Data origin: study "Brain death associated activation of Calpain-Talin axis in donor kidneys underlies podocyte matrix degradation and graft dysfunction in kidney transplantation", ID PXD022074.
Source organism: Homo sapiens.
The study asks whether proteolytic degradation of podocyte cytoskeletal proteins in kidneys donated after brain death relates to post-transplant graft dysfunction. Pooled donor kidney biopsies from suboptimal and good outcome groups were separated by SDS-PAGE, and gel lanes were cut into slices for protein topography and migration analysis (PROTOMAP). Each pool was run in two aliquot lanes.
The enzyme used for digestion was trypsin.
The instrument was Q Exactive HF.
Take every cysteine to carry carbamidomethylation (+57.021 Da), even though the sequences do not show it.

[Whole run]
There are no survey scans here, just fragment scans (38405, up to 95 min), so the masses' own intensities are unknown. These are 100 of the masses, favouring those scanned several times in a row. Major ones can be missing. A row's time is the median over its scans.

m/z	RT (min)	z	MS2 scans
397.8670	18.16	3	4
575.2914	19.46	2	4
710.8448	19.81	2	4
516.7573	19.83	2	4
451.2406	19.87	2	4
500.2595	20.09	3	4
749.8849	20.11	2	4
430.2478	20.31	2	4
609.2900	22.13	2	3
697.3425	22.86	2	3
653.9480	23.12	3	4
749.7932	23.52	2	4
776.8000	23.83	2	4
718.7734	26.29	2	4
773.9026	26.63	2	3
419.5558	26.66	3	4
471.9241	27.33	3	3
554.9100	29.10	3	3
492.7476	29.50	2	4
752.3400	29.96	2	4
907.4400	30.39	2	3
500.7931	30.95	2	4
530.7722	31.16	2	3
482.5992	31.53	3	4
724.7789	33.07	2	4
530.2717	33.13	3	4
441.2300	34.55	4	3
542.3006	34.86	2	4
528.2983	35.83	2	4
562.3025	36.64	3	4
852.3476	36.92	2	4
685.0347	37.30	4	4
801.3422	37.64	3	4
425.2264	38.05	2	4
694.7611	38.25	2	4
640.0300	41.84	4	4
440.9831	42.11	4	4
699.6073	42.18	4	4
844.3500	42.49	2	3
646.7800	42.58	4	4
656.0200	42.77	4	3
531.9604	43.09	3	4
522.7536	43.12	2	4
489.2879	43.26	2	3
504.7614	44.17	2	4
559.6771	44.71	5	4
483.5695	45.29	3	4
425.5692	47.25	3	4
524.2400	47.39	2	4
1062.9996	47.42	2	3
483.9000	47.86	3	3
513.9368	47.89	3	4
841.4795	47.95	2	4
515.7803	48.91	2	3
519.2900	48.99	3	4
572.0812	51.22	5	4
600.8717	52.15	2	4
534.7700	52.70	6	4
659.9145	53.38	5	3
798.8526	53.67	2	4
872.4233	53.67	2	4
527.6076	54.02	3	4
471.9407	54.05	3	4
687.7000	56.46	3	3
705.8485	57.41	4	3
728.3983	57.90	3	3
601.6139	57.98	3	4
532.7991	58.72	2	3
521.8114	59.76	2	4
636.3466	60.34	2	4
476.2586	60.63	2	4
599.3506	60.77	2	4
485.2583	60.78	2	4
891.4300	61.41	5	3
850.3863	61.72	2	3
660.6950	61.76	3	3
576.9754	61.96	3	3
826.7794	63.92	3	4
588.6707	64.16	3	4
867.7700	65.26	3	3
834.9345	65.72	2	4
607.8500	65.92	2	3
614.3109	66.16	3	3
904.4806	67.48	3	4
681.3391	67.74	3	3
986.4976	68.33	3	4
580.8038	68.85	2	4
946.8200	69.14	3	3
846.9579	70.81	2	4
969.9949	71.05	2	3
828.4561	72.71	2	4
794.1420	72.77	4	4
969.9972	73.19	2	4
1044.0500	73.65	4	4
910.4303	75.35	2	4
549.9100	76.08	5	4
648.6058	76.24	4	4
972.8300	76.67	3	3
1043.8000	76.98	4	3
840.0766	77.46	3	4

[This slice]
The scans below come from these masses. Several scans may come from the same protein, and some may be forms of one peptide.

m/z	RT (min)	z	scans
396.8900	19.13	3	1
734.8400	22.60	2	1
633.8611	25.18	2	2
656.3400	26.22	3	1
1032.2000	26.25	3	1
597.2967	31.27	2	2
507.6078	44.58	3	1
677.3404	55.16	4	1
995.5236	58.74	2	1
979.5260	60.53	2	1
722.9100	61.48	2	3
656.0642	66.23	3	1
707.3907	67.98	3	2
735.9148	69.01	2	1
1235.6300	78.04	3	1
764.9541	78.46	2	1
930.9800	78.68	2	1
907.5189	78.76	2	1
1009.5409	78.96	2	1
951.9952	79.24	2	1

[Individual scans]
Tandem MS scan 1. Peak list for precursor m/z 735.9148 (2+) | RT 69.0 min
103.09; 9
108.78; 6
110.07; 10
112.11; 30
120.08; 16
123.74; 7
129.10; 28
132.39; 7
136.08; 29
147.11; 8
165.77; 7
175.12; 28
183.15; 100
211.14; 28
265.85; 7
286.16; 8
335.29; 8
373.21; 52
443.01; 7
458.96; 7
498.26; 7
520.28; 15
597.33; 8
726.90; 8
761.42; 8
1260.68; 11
Ion assignments: y1 +K = 147.11, y3 +PE = 373.21, y4 +F = 520.28, y6 +QL = 761.42, y11 = 1260.68, b2 +[Delta:H(2)C(2)]-AL = 211.14, b5 +GTE = 498.26, y1-H2O = 129.10, a2 = 183.15, prec-H2O(2+) = 726.90, Imm-F = 120.08
Interpretation: [Delta:H(2)C(2)]-ALGTEVIQLFPEK
Certainty: 85%
Also possible: none in contention
From: Apoptosis-inducing factor 1, mitochondrial (AIFM1, O95831)

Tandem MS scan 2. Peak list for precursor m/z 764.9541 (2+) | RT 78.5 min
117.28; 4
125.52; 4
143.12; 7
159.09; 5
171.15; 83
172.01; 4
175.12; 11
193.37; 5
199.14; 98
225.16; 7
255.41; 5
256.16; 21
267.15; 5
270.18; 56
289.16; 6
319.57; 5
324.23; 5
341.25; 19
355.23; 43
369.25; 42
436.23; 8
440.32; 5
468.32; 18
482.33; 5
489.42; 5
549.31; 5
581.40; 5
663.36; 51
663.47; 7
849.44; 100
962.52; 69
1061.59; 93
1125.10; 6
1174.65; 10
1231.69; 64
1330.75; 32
Ion assignments: y1 +R = 175.12, y2 +N = 289.16, y3 +F = 436.23, y4 +I = 549.31, y5 +N = 663.36, y6 +W = 849.44, y7 +L = 962.52, y8 +V = 1061.59, y10 +GI = 1231.69, y11 +V = 1330.75, b2 +VV = 199.14, b4 +VG = 355.23, b5 +I = 468.32, a2 = 171.15, a5 = 440.32, internal-VVG = 256.16, internal-VGI = 270.18, internal-VVGI = 369.25, Imm-W = 159.09
Interpretation: VVVGIVLWNIFNR
Certainty: 99%
Also possible: none in contention
From: Apoptosis-inducing factor 1, mitochondrial (AIFM1, O95831)

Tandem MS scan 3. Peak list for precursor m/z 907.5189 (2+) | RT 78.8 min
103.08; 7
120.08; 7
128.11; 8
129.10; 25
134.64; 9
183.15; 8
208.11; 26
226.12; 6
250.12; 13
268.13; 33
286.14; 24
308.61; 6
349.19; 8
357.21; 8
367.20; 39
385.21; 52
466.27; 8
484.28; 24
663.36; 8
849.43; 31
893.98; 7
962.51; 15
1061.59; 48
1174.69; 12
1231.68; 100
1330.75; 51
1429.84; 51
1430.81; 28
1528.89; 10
Against scan 2, the neutral mass is about 285.13 Da heavier. Shared peaks include that scan's y5, y6, y7, y8, y10 and y11. Shifted by that mass: that scan's b2 to 484.28 (b4 here).
Ion assignments: y5 = 663.36, y6 +W = 849.43, y7 +L = 962.51, y8 +V = 1061.59, y9 +I = 1174.69, y10 +G = 1231.68, y11 +V = 1330.75, y12 +V = 1429.84, y13 +V = 1528.89, b2 +[Acetyl]-DK = 286.14, b3 +V = 385.21, b4 +V = 484.28, b2-H2O = 268.13, b3-H2O = 367.20, b4-H2O = 466.27, a3 = 357.21, Imm-F = 120.08
Interpretation: [Acetyl]-DKVVVGIVLWNIFNR
Certainty: 85%
Also possible: none in contention
From: Apoptosis-inducing factor 1, mitochondrial (AIFM1, O95831)

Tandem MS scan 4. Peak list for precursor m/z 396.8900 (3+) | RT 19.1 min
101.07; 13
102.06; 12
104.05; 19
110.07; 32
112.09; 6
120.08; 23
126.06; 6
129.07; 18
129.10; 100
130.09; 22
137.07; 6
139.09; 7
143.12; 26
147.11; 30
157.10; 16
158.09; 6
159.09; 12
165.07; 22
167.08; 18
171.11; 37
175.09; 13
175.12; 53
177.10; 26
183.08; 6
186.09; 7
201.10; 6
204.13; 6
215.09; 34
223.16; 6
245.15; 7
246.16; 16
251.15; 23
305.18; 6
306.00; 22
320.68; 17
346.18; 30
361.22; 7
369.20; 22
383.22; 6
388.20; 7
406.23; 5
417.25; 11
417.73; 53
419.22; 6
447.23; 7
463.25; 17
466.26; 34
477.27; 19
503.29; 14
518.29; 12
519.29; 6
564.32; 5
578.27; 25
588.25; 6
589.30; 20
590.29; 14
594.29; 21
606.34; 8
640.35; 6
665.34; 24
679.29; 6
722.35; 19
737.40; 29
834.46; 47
Ion assignments: y1 +R = 175.12, y2 +A = 246.16, y4 +KE = 503.29, y5 +H = 640.35, y5(2+) = 320.68, y6 +P = 737.40, y6(2+) = 369.20, y7 +P = 834.46, y7(2+) = 417.73, y8(2+) +P = 466.26, b2 +LG = 171.11, y1-NH3 = 158.09, b9-H2O(2+) = 463.25, a2 = 143.12, internal-PPHKE = 589.30, Imm-E = 102.06, Imm-H = 110.07, Imm-R-NH3 = 112.09
Interpretation: LGSPPPHKEAR
Certainty: 90%
Also possible: none in contention
From: Switch-associated protein 70 (SWAP70, Q9UH65)

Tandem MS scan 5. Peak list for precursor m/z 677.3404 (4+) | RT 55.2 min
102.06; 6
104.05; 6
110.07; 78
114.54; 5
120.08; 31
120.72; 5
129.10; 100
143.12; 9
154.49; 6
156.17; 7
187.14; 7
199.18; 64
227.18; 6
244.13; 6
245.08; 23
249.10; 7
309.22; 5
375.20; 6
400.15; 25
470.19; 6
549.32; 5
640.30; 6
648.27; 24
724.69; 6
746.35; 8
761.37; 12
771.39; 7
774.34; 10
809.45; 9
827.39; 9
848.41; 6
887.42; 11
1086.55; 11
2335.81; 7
Ion assignments: y3 +HED = 400.15, y6 +FNI = 774.34, y7 +L = 887.42, y9 +AK = 1086.55, y13(2+) = 771.39, y19(3+) = 746.35, y21(3+) +KD = 827.39, b2 +II = 227.18, b13(2+) = 761.37, y2-H2O = 245.08, a2 = 199.18, internal-KD = 244.13, internal-LFN = 375.20, Imm-E = 102.06, Imm-H = 110.07, Imm-F = 120.08
Interpretation: IIKDGEQHEDLNEVAKLFNIHED
Certainty: 90%
Also possible: none in contention
From: Apoptosis-inducing factor 1, mitochondrial (AIFM1, O95831)

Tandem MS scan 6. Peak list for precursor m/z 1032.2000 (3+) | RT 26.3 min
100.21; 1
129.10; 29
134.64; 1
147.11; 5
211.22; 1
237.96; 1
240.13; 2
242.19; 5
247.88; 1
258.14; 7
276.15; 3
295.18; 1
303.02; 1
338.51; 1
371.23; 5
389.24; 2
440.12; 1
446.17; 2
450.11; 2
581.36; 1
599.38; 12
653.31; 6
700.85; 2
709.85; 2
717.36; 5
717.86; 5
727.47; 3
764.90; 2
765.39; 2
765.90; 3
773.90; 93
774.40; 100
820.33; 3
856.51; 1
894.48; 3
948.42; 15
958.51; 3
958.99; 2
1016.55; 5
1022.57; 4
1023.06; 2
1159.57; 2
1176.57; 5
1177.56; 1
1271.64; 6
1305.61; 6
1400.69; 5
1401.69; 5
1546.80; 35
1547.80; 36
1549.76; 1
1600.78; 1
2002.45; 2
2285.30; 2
Ion assignments: no assignments
Interpretation: no confident match

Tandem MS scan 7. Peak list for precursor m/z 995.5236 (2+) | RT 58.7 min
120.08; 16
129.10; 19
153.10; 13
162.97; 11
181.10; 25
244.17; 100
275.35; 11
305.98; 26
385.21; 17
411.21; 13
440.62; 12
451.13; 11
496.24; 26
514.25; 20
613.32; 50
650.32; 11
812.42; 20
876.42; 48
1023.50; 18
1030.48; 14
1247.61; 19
Ion assignments: y8 = 876.42, y9 +F = 1023.50, b4 = 385.21, b5 +E = 514.25, b6 +V = 613.32, y1-H2O = 129.10, y11-NH3 = 1247.61, b5-H2O = 496.24, Imm-F = 120.08
Interpretation: [Acetyl]-ALGTEVIQLFPEKGNM[Oxidation]GK
Certainty: 40%
Also possible: none in contention
From: Apoptosis-inducing factor 1, mitochondrial (AIFM1, O95831), if the peptide is right

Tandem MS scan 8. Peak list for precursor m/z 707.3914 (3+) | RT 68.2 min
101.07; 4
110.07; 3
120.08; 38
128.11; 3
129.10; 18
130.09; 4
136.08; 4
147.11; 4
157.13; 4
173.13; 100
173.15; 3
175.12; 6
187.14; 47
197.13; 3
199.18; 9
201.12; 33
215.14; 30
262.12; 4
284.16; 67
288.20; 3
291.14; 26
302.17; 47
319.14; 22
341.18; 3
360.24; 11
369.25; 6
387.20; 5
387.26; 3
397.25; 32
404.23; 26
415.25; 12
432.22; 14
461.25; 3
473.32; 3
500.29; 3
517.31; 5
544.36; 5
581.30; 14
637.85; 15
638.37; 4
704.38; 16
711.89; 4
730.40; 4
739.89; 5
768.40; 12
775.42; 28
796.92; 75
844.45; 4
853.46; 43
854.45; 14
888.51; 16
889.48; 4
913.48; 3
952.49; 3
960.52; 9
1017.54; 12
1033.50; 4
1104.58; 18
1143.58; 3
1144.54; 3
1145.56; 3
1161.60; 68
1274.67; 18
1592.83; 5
Ion assignments: y1 +K = 147.11, y3 +GR = 360.24, y4 +L = 473.32, y5 +A = 544.36, y6 +C = 704.38, y7 +A = 775.42, y8 +L = 888.51, y9 +E = 1017.54, y10 +S = 1104.58, y11 +G = 1161.60, y11(2+) = 581.30, y12 +L = 1274.67, y12(2+) = 637.85, y14(2+) +GF = 739.89, y15(2+) +G = 768.40, y16 +G = 1592.83, y16(2+) = 796.92, y17(2+) +I = 853.46, y19(2+) +TI = 960.52, b2 +SI = 201.12, b3 +T = 302.17, b4 +I = 415.25, y1-H2O = 129.10, y1-NH3 = 130.09, y17-H2O(2+) = 844.45, b3-H2O = 284.16, b4-H2O = 397.25, a2 = 173.13, a4 = 387.26, internal-IT-CO = 187.14, internal-IT-H2O = 197.13, internal-IT = 215.14, internal-GGF = 262.12, internal-GGGF = 319.14, Imm-F = 120.08
Interpretation: SITIIGGGFLGSELACALGRK
Certainty: 99%
Also possible: none in contention
From: Apoptosis-inducing factor 1, mitochondrial (AIFM1, O95831)

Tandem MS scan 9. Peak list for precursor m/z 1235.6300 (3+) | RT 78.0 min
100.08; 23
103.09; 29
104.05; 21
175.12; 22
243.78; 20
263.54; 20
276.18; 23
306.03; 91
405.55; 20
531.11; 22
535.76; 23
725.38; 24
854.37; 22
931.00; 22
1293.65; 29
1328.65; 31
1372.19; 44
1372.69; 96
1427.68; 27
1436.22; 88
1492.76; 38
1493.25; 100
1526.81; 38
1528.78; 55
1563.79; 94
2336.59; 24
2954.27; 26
Ion assignments: y1 +R = 175.12, y25(2+) = 1372.19, y26(2+) +Q = 1436.22, y27(2+) +I = 1492.76, y29(2+) +AA = 1563.79, Imm-M = 104.05, y25(2+)+i = 1372.69, y27(2+)+i = 1493.25
Interpretation: FSMLVAAIQSAGLTETLNREGVYTVFAPTNEAFR selected as M+1
Certainty: 55%
Also possible: none in contention
From: Transforming growth factor-beta-induced protein ig-h3 (TGFBI, Q15582), if the peptide is right

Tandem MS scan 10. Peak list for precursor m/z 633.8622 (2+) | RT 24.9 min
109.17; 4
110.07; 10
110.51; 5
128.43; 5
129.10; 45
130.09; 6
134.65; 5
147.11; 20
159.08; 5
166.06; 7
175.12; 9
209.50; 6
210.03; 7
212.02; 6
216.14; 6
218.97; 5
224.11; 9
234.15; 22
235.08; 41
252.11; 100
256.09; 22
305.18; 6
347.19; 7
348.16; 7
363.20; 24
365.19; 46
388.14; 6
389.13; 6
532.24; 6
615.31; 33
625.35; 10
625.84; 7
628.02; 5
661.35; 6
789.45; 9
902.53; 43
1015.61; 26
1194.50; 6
Ion assignments: y1 +K = 147.11, y2 +S = 234.15, y6 = 661.35, y7 +K = 789.45, y8 +I = 902.53, y9 +I = 1015.61, b2 +NH = 252.11, b3 +I = 365.19, y1-H2O = 129.10, y1-NH3 = 130.09, y2-H2O = 216.14, b2-NH3 = 235.08, b3-H2O = 347.19, b3-NH3 = 348.16, a2 = 224.11, prec-NH3(2+) = 625.35, internal-AS = 159.08, Imm-H = 110.07
Interpretation: NHIIKDQLASK
Certainty: 99%
Also possible: none in contention
From: Transforming growth factor-beta-induced protein ig-h3 (TGFBI, Q15582)

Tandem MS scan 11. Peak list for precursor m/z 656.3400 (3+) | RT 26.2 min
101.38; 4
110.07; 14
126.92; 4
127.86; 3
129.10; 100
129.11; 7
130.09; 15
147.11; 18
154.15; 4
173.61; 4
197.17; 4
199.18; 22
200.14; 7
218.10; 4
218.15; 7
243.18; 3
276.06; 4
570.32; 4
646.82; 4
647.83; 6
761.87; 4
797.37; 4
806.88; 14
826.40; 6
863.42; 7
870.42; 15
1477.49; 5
Ion assignments: y1 +K = 147.11, y2 +A = 218.15, y14(2+) = 806.88, y15(2+) +I = 863.42, b11(2+) = 647.83, y1-H2O = 129.10, y1-NH3 = 130.09, y2-H2O = 200.14, Imm-H = 110.07
Interpretation: KIIKDGEQ[Deamidated]HEDLNEVAK
Certainty: 40%
Also possible: KIIKDGEQHEDLN[Deamidated]EVAK (prob. 40%)
The site of the modification is ambiguous.
From: Apoptosis-inducing factor 1, mitochondrial (AIFM1, O95831), if the peptide is right

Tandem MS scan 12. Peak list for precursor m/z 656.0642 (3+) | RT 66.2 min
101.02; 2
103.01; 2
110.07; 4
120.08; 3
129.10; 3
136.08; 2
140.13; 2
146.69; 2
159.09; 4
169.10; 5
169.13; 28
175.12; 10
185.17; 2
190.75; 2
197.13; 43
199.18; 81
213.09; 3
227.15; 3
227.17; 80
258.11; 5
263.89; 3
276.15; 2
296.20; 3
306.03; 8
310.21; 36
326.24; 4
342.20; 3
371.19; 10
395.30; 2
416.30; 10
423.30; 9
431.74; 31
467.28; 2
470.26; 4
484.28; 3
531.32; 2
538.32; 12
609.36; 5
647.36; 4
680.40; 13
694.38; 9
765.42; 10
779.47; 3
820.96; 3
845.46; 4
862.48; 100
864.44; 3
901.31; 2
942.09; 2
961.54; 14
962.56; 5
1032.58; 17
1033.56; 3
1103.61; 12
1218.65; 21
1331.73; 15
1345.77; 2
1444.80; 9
Ion assignments: y1 +R = 175.12, y3 +KI = 416.30, y4 +D = 531.32, y5 +Y = 694.38, y6 +A = 765.42, y7 +P = 862.48, y7(2+) = 431.74, y8 +V = 961.54, y9 +A = 1032.58, y10 +A = 1103.61, y11 +D = 1218.65, y12 +L = 1331.73, y13 +L = 1444.80, y15(2+) +PV = 820.96, b2 +LI = 227.17, b3 +V = 326.24, b4 +P = 423.30, y7-NH3 = 845.46, a2 = 199.18, a4 = 395.30, internal-PA = 169.10, internal-VP-CO = 169.13, internal-VP = 197.13, internal-DAA = 258.11, internal-VPV = 296.20, internal-IVP = 310.21, internal-LLD = 342.20, internal-LDAA = 371.19, internal-PVLLD = 538.32, internal-PVLLDA = 609.36, Imm-Y = 136.08
Interpretation: LIVPVLLDAAVPAYDKIR
Certainty: 99%
Also possible: none in contention
From: Syntaxin-binding protein 2 (STXBP2, Q15833)

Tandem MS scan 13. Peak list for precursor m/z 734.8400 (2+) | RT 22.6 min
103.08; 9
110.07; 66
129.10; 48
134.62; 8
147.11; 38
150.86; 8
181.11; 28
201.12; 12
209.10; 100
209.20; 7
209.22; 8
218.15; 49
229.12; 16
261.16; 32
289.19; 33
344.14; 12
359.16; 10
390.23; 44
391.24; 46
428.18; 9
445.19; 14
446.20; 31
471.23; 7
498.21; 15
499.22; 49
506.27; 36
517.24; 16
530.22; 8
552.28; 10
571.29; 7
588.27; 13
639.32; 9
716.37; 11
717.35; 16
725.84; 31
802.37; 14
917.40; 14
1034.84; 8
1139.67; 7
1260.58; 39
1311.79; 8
Ion assignments: y1 +K = 147.11, y3 +GG = 261.16, y6 +SGF = 552.28, y7 +S = 639.32, y8 +Y = 802.37, y12 = 1260.58, b2 +HA = 209.10, b8 = 917.40, y1-H2O = 129.10, a2 = 181.11, prec-H2O(2+) = 725.84, Imm-H = 110.07
Interpretation: HASQKDYSSGFGGK
Certainty: 90%
Also possible: none in contention
From: Src substrate cortactin (CTTN, Q14247)

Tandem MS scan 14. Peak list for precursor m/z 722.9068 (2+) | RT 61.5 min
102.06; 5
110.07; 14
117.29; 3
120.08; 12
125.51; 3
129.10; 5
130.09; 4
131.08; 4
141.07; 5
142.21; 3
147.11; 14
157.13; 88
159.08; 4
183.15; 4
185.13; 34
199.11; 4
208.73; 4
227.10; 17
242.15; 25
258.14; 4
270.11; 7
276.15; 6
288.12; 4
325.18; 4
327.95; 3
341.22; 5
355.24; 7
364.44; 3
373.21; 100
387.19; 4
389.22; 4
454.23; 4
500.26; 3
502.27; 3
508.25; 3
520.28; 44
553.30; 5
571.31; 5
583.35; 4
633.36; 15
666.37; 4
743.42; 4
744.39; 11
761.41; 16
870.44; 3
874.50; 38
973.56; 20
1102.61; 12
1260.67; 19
Relative to scan 1, the neutral mass is about 26.02 Da lighter. The peaks in common include scan 1's y1, y3, y4, y6 and y11. Moved by the same mass: scan 1's b2 to 185.13.
Ion assignments: y1 +K = 147.11, y2 +E = 276.15, y3 +P = 373.21, y4 +F = 520.28, y5 +L = 633.36, y6 +Q = 761.41, y7 +I = 874.50, y8 +V = 973.56, y9 +E = 1102.61, y11 +GT = 1260.67, b2 +AL = 185.13, b3 +G = 242.15, b6 +TEV = 571.31, y1-H2O = 129.10, y1-NH3 = 130.09, y2-H2O = 258.14, y4-H2O = 502.27, y6-H2O = 743.42, y6-NH3 = 744.39, b4-H2O = 325.18, b5-H2O = 454.23, b6-H2O = 553.30, b7-H2O = 666.37, a2 = 157.13, internal-GT-CO = 131.08, internal-GT-H2O = 141.07, internal-GT = 159.08, internal-PE-CO = 199.11, internal-PE = 227.10, internal-GTE-H2O = 270.11, internal-GTE = 288.12, internal-VIQ = 341.22, internal-IQL = 355.24, internal-GTEV = 387.19, internal-QLF = 389.22, Imm-E = 102.06, Imm-F = 120.08
Interpretation: ALGTEVIQLFPEK
Certainty: 99%
Also possible: none in contention
From: Apoptosis-inducing factor 1, mitochondrial (AIFM1, O95831)

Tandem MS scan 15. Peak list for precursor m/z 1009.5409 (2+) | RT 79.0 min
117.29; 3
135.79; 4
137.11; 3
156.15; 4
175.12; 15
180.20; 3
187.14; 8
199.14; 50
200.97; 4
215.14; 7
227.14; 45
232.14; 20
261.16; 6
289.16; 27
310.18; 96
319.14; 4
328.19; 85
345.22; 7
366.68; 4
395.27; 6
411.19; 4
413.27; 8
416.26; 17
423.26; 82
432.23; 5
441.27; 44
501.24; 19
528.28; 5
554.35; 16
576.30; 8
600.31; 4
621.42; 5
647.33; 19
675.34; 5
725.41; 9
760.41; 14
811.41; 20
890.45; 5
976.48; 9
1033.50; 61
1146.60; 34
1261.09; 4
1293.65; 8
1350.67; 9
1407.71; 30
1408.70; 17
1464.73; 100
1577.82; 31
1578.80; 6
Ion assignments: y1 +R = 175.12, y2 +G = 232.14, y3 +L = 345.22, y4 +A = 416.26, y5 +C = 576.30, y6 +A = 647.33, y7 +L = 760.41, y9 +SE = 976.48, y10 +G = 1033.50, y11 +L = 1146.60, y12 +F = 1293.65, y13 +G = 1350.67, y14 +G = 1407.71, y15 +G = 1464.73, y16 +I = 1577.82, b2 +[Delta:H(2)C(2)]-SI = 227.14, b3 +T = 328.19, b4 +I = 441.27, b5 +I = 554.35, b8 +GGG = 725.41, b3-H2O = 310.18, b4-H2O = 423.26, a2 = 199.14, a4 = 413.27, internal-IT-CO = 187.14, internal-IT = 215.14, internal-FL = 261.16, internal-GGGF = 319.14
Interpretation: [Delta:H(2)C(2)]-SITIIGGGFLGSELACALGR
Certainty: 90%
Also possible: none in contention
From: Apoptosis-inducing factor 1, mitochondrial (AIFM1, O95831)

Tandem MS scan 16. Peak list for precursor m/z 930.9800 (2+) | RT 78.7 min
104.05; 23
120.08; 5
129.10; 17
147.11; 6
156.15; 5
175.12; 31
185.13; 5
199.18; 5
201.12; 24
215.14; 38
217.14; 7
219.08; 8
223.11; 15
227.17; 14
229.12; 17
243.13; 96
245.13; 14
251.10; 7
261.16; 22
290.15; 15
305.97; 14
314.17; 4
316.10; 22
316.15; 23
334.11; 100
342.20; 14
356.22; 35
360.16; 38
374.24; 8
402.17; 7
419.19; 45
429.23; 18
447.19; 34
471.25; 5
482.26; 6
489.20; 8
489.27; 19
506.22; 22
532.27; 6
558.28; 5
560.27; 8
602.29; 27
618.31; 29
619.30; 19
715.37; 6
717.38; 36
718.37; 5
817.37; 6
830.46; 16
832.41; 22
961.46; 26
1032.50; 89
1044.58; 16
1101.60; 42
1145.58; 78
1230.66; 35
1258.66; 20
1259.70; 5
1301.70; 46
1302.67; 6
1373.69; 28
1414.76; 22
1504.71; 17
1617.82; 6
Ion assignments: y1 +K = 147.11, y2 +N = 261.16, y3 +I = 374.24, y4 +D = 489.27, y5 +E = 618.31, y6 +V = 717.38, y7 +I = 830.46, y9 +IT = 1044.58, y10 +G = 1101.60, y11 +E = 1230.66, y12 +A = 1301.70, y13 +L = 1414.76, b2 +MS = 219.08, b3 +D = 334.11, b4 +I = 447.19, b5 +L = 560.27, b8 +AEG = 817.37, y1-H2O = 129.10, y4-H2O = 471.25, b3-H2O = 316.10, a4 = 419.19, internal-LAE = 314.17, internal-SDI = 316.15, internal-DIL = 342.20, internal-SDIL = 429.23, Imm-M = 104.05
Interpretation: MSDILAEGITIVEDINK
Certainty: 70%
Also possible: LELMDIIAENVLSEDR selected as M+1 (prob. 20%)
More than one sequence is compatible with the scan.
From: Syntaxin-binding protein 2 (STXBP2, Q15833), if the peptide is right

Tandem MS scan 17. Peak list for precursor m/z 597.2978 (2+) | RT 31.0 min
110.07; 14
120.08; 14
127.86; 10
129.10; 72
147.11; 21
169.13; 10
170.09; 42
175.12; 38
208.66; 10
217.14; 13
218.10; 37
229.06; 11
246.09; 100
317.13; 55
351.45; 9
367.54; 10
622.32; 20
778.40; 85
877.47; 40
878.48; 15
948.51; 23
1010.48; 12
Ion assignments: y1 +R = 175.12, y6 = 622.32, y8 +GV = 778.40, y9 +V = 877.47, y10 +A = 948.51, b2 +NM = 246.09, b3 +A = 317.13, b2-NH3 = 229.06, a2 = 218.10
Interpretation: NMAVGVTSTASR
Certainty: 90%
Also possible: none in contention
From: Solute carrier family 22 member 4 (SLC22A4, Q9H015)

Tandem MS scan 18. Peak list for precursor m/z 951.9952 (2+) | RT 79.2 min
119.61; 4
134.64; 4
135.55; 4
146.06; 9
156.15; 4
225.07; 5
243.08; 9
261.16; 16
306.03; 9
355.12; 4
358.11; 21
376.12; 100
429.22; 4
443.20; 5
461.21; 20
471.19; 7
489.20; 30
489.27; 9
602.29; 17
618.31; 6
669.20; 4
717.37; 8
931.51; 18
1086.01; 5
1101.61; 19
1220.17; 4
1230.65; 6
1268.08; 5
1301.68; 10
Ion assignments: y2 +NK = 261.16, y4 +DI = 489.27, y5 +E = 618.31, y6 +V = 717.37, y8 +TI = 931.51, y10 +GI = 1101.61, y11 +E = 1230.65, y12 +A = 1301.68, b3 +[Delta:H(2)C(2)]-M[Oxidation]SD = 376.12, b4 +I = 489.20, b5 +L = 602.29, b2-H2O = 243.08, b3-H2O = 358.11, b4-H2O = 471.19, a1 = 146.06, a4 = 461.21
Interpretation: [Delta:H(2)C(2)]-M[Oxidation]SDILAEGITIVEDINK
Certainty: 90%
Also possible: none in contention
From: Syntaxin-binding protein 2 (STXBP2, Q15833)

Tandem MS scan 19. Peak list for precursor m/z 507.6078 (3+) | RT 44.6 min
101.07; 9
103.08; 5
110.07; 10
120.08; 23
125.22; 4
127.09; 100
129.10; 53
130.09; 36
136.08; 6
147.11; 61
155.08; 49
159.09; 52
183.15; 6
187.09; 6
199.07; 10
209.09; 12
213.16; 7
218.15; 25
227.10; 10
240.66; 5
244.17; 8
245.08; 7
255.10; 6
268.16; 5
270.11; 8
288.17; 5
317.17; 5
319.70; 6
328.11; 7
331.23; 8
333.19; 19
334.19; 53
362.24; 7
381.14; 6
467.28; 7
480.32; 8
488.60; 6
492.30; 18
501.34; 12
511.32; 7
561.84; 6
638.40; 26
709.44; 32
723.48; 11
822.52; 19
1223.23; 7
Ion assignments: y1 +K = 147.11, y2 +A = 218.15, y3 +L = 331.23, y5 +AV = 501.34, y6 +H = 638.40, y6(2+) = 319.70, y7 +A = 709.44, y8 +L = 822.52, y11(2+) +TAQ = 561.84, b2 +GP = 155.08, y1-H2O = 129.10, y1-NH3 = 130.09, y9-NH3(2+) = 467.28, a2 = 127.09, internal-PE-H2O = 209.09, internal-VL = 213.16, internal-PE = 227.10, internal-ED = 245.08, Imm-Q = 101.07, Imm-H = 110.07
Interpretation: GPEDTAQLAHAVLAK
Certainty: 99%
Also possible: none in contention
From: Syntaxin-binding protein 2 (STXBP2, Q15833)

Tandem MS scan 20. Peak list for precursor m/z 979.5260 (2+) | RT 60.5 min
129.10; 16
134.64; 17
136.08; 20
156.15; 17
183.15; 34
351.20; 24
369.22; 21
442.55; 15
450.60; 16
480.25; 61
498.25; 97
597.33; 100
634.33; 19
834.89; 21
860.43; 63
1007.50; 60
Ion assignments: y6 = 634.33, y8 +PE = 860.43, y9 +F = 1007.50, b4 = 369.22, b5 +E = 498.25, b6 +V = 597.33, y1-H2O = 129.10, b4-H2O = 351.20, b5-H2O = 480.25, a2 = 183.15
Interpretation: [Delta:H(2)C(2)]-ALGTEVIQLFPEKGNMGK
Certainty: 40%
Also possible: none in contention
From: Apoptosis-inducing factor 1, mitochondrial (AIFM1, O95831), if the peptide is right

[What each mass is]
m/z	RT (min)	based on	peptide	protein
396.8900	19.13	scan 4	LGSPPPHKEAR	SWAP70
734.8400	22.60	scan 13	HASQKDYSSGFGGK	CTTN
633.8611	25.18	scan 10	NHIIKDQLASK	TGFBI
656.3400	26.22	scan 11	KIIKDGEQ[Deamidated]HEDLNEVAK (only a guess)	AIFM1, if the peptide is right
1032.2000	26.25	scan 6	not assigned	-
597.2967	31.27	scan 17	NMAVGVTSTASR	SLC22A4
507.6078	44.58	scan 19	GPEDTAQLAHAVLAK	STXBP2
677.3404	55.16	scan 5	IIKDGEQHEDLNEVAKLFNIHED	AIFM1
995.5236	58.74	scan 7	[Acetyl]-ALGTEVIQLFPEKGNM[Oxidation]GK (only a guess)	AIFM1, if the peptide is right
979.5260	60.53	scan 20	[Delta:H(2)C(2)]-ALGTEVIQLFPEKGNMGK (only a guess)	AIFM1, if the peptide is right
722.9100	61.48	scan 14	ALGTEVIQLFPEK	AIFM1
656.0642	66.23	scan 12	LIVPVLLDAAVPAYDKIR	STXBP2
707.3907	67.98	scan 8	SITIIGGGFLGSELACALGRK	AIFM1
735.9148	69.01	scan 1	[Delta:H(2)C(2)]-ALGTEVIQLFPEK	AIFM1
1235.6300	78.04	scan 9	FSMLVAAIQSAGLTETLNREGVYTVFAPTNEAFR selected as M+1 (uncertain)	TGFBI, if the peptide is right
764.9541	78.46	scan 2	VVVGIVLWNIFNR	AIFM1
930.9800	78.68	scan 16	MSDILAEGITIVEDINK (uncertain)	STXBP2, if the peptide is right
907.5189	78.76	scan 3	[Acetyl]-DKVVVGIVLWNIFNR	AIFM1
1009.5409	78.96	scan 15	[Delta:H(2)C(2)]-SITIIGGGFLGSELACALGR	AIFM1
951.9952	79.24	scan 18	[Delta:H(2)C(2)]-M[Oxidation]SDILAEGITIVEDINK	STXBP2

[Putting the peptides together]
- Scans 1, 2, 3, 5, 8, 14 and 15: 6 peptides of Apoptosis-inducing factor 1, mitochondrial (AIFM1, O95831). These scans cover residues 302-322, 325-337, 570-584 and 591-613 of its 613 residues. Scans 7, 11 and 20 may belong here too.
- Scans 12, 18 and 19: 3 peptides of Syntaxin-binding protein 2 (STXBP2, Q15833). These scans cover residues 47-63, 194-208 and 388-405 of its 593 residues. Scan 16 may belong here too.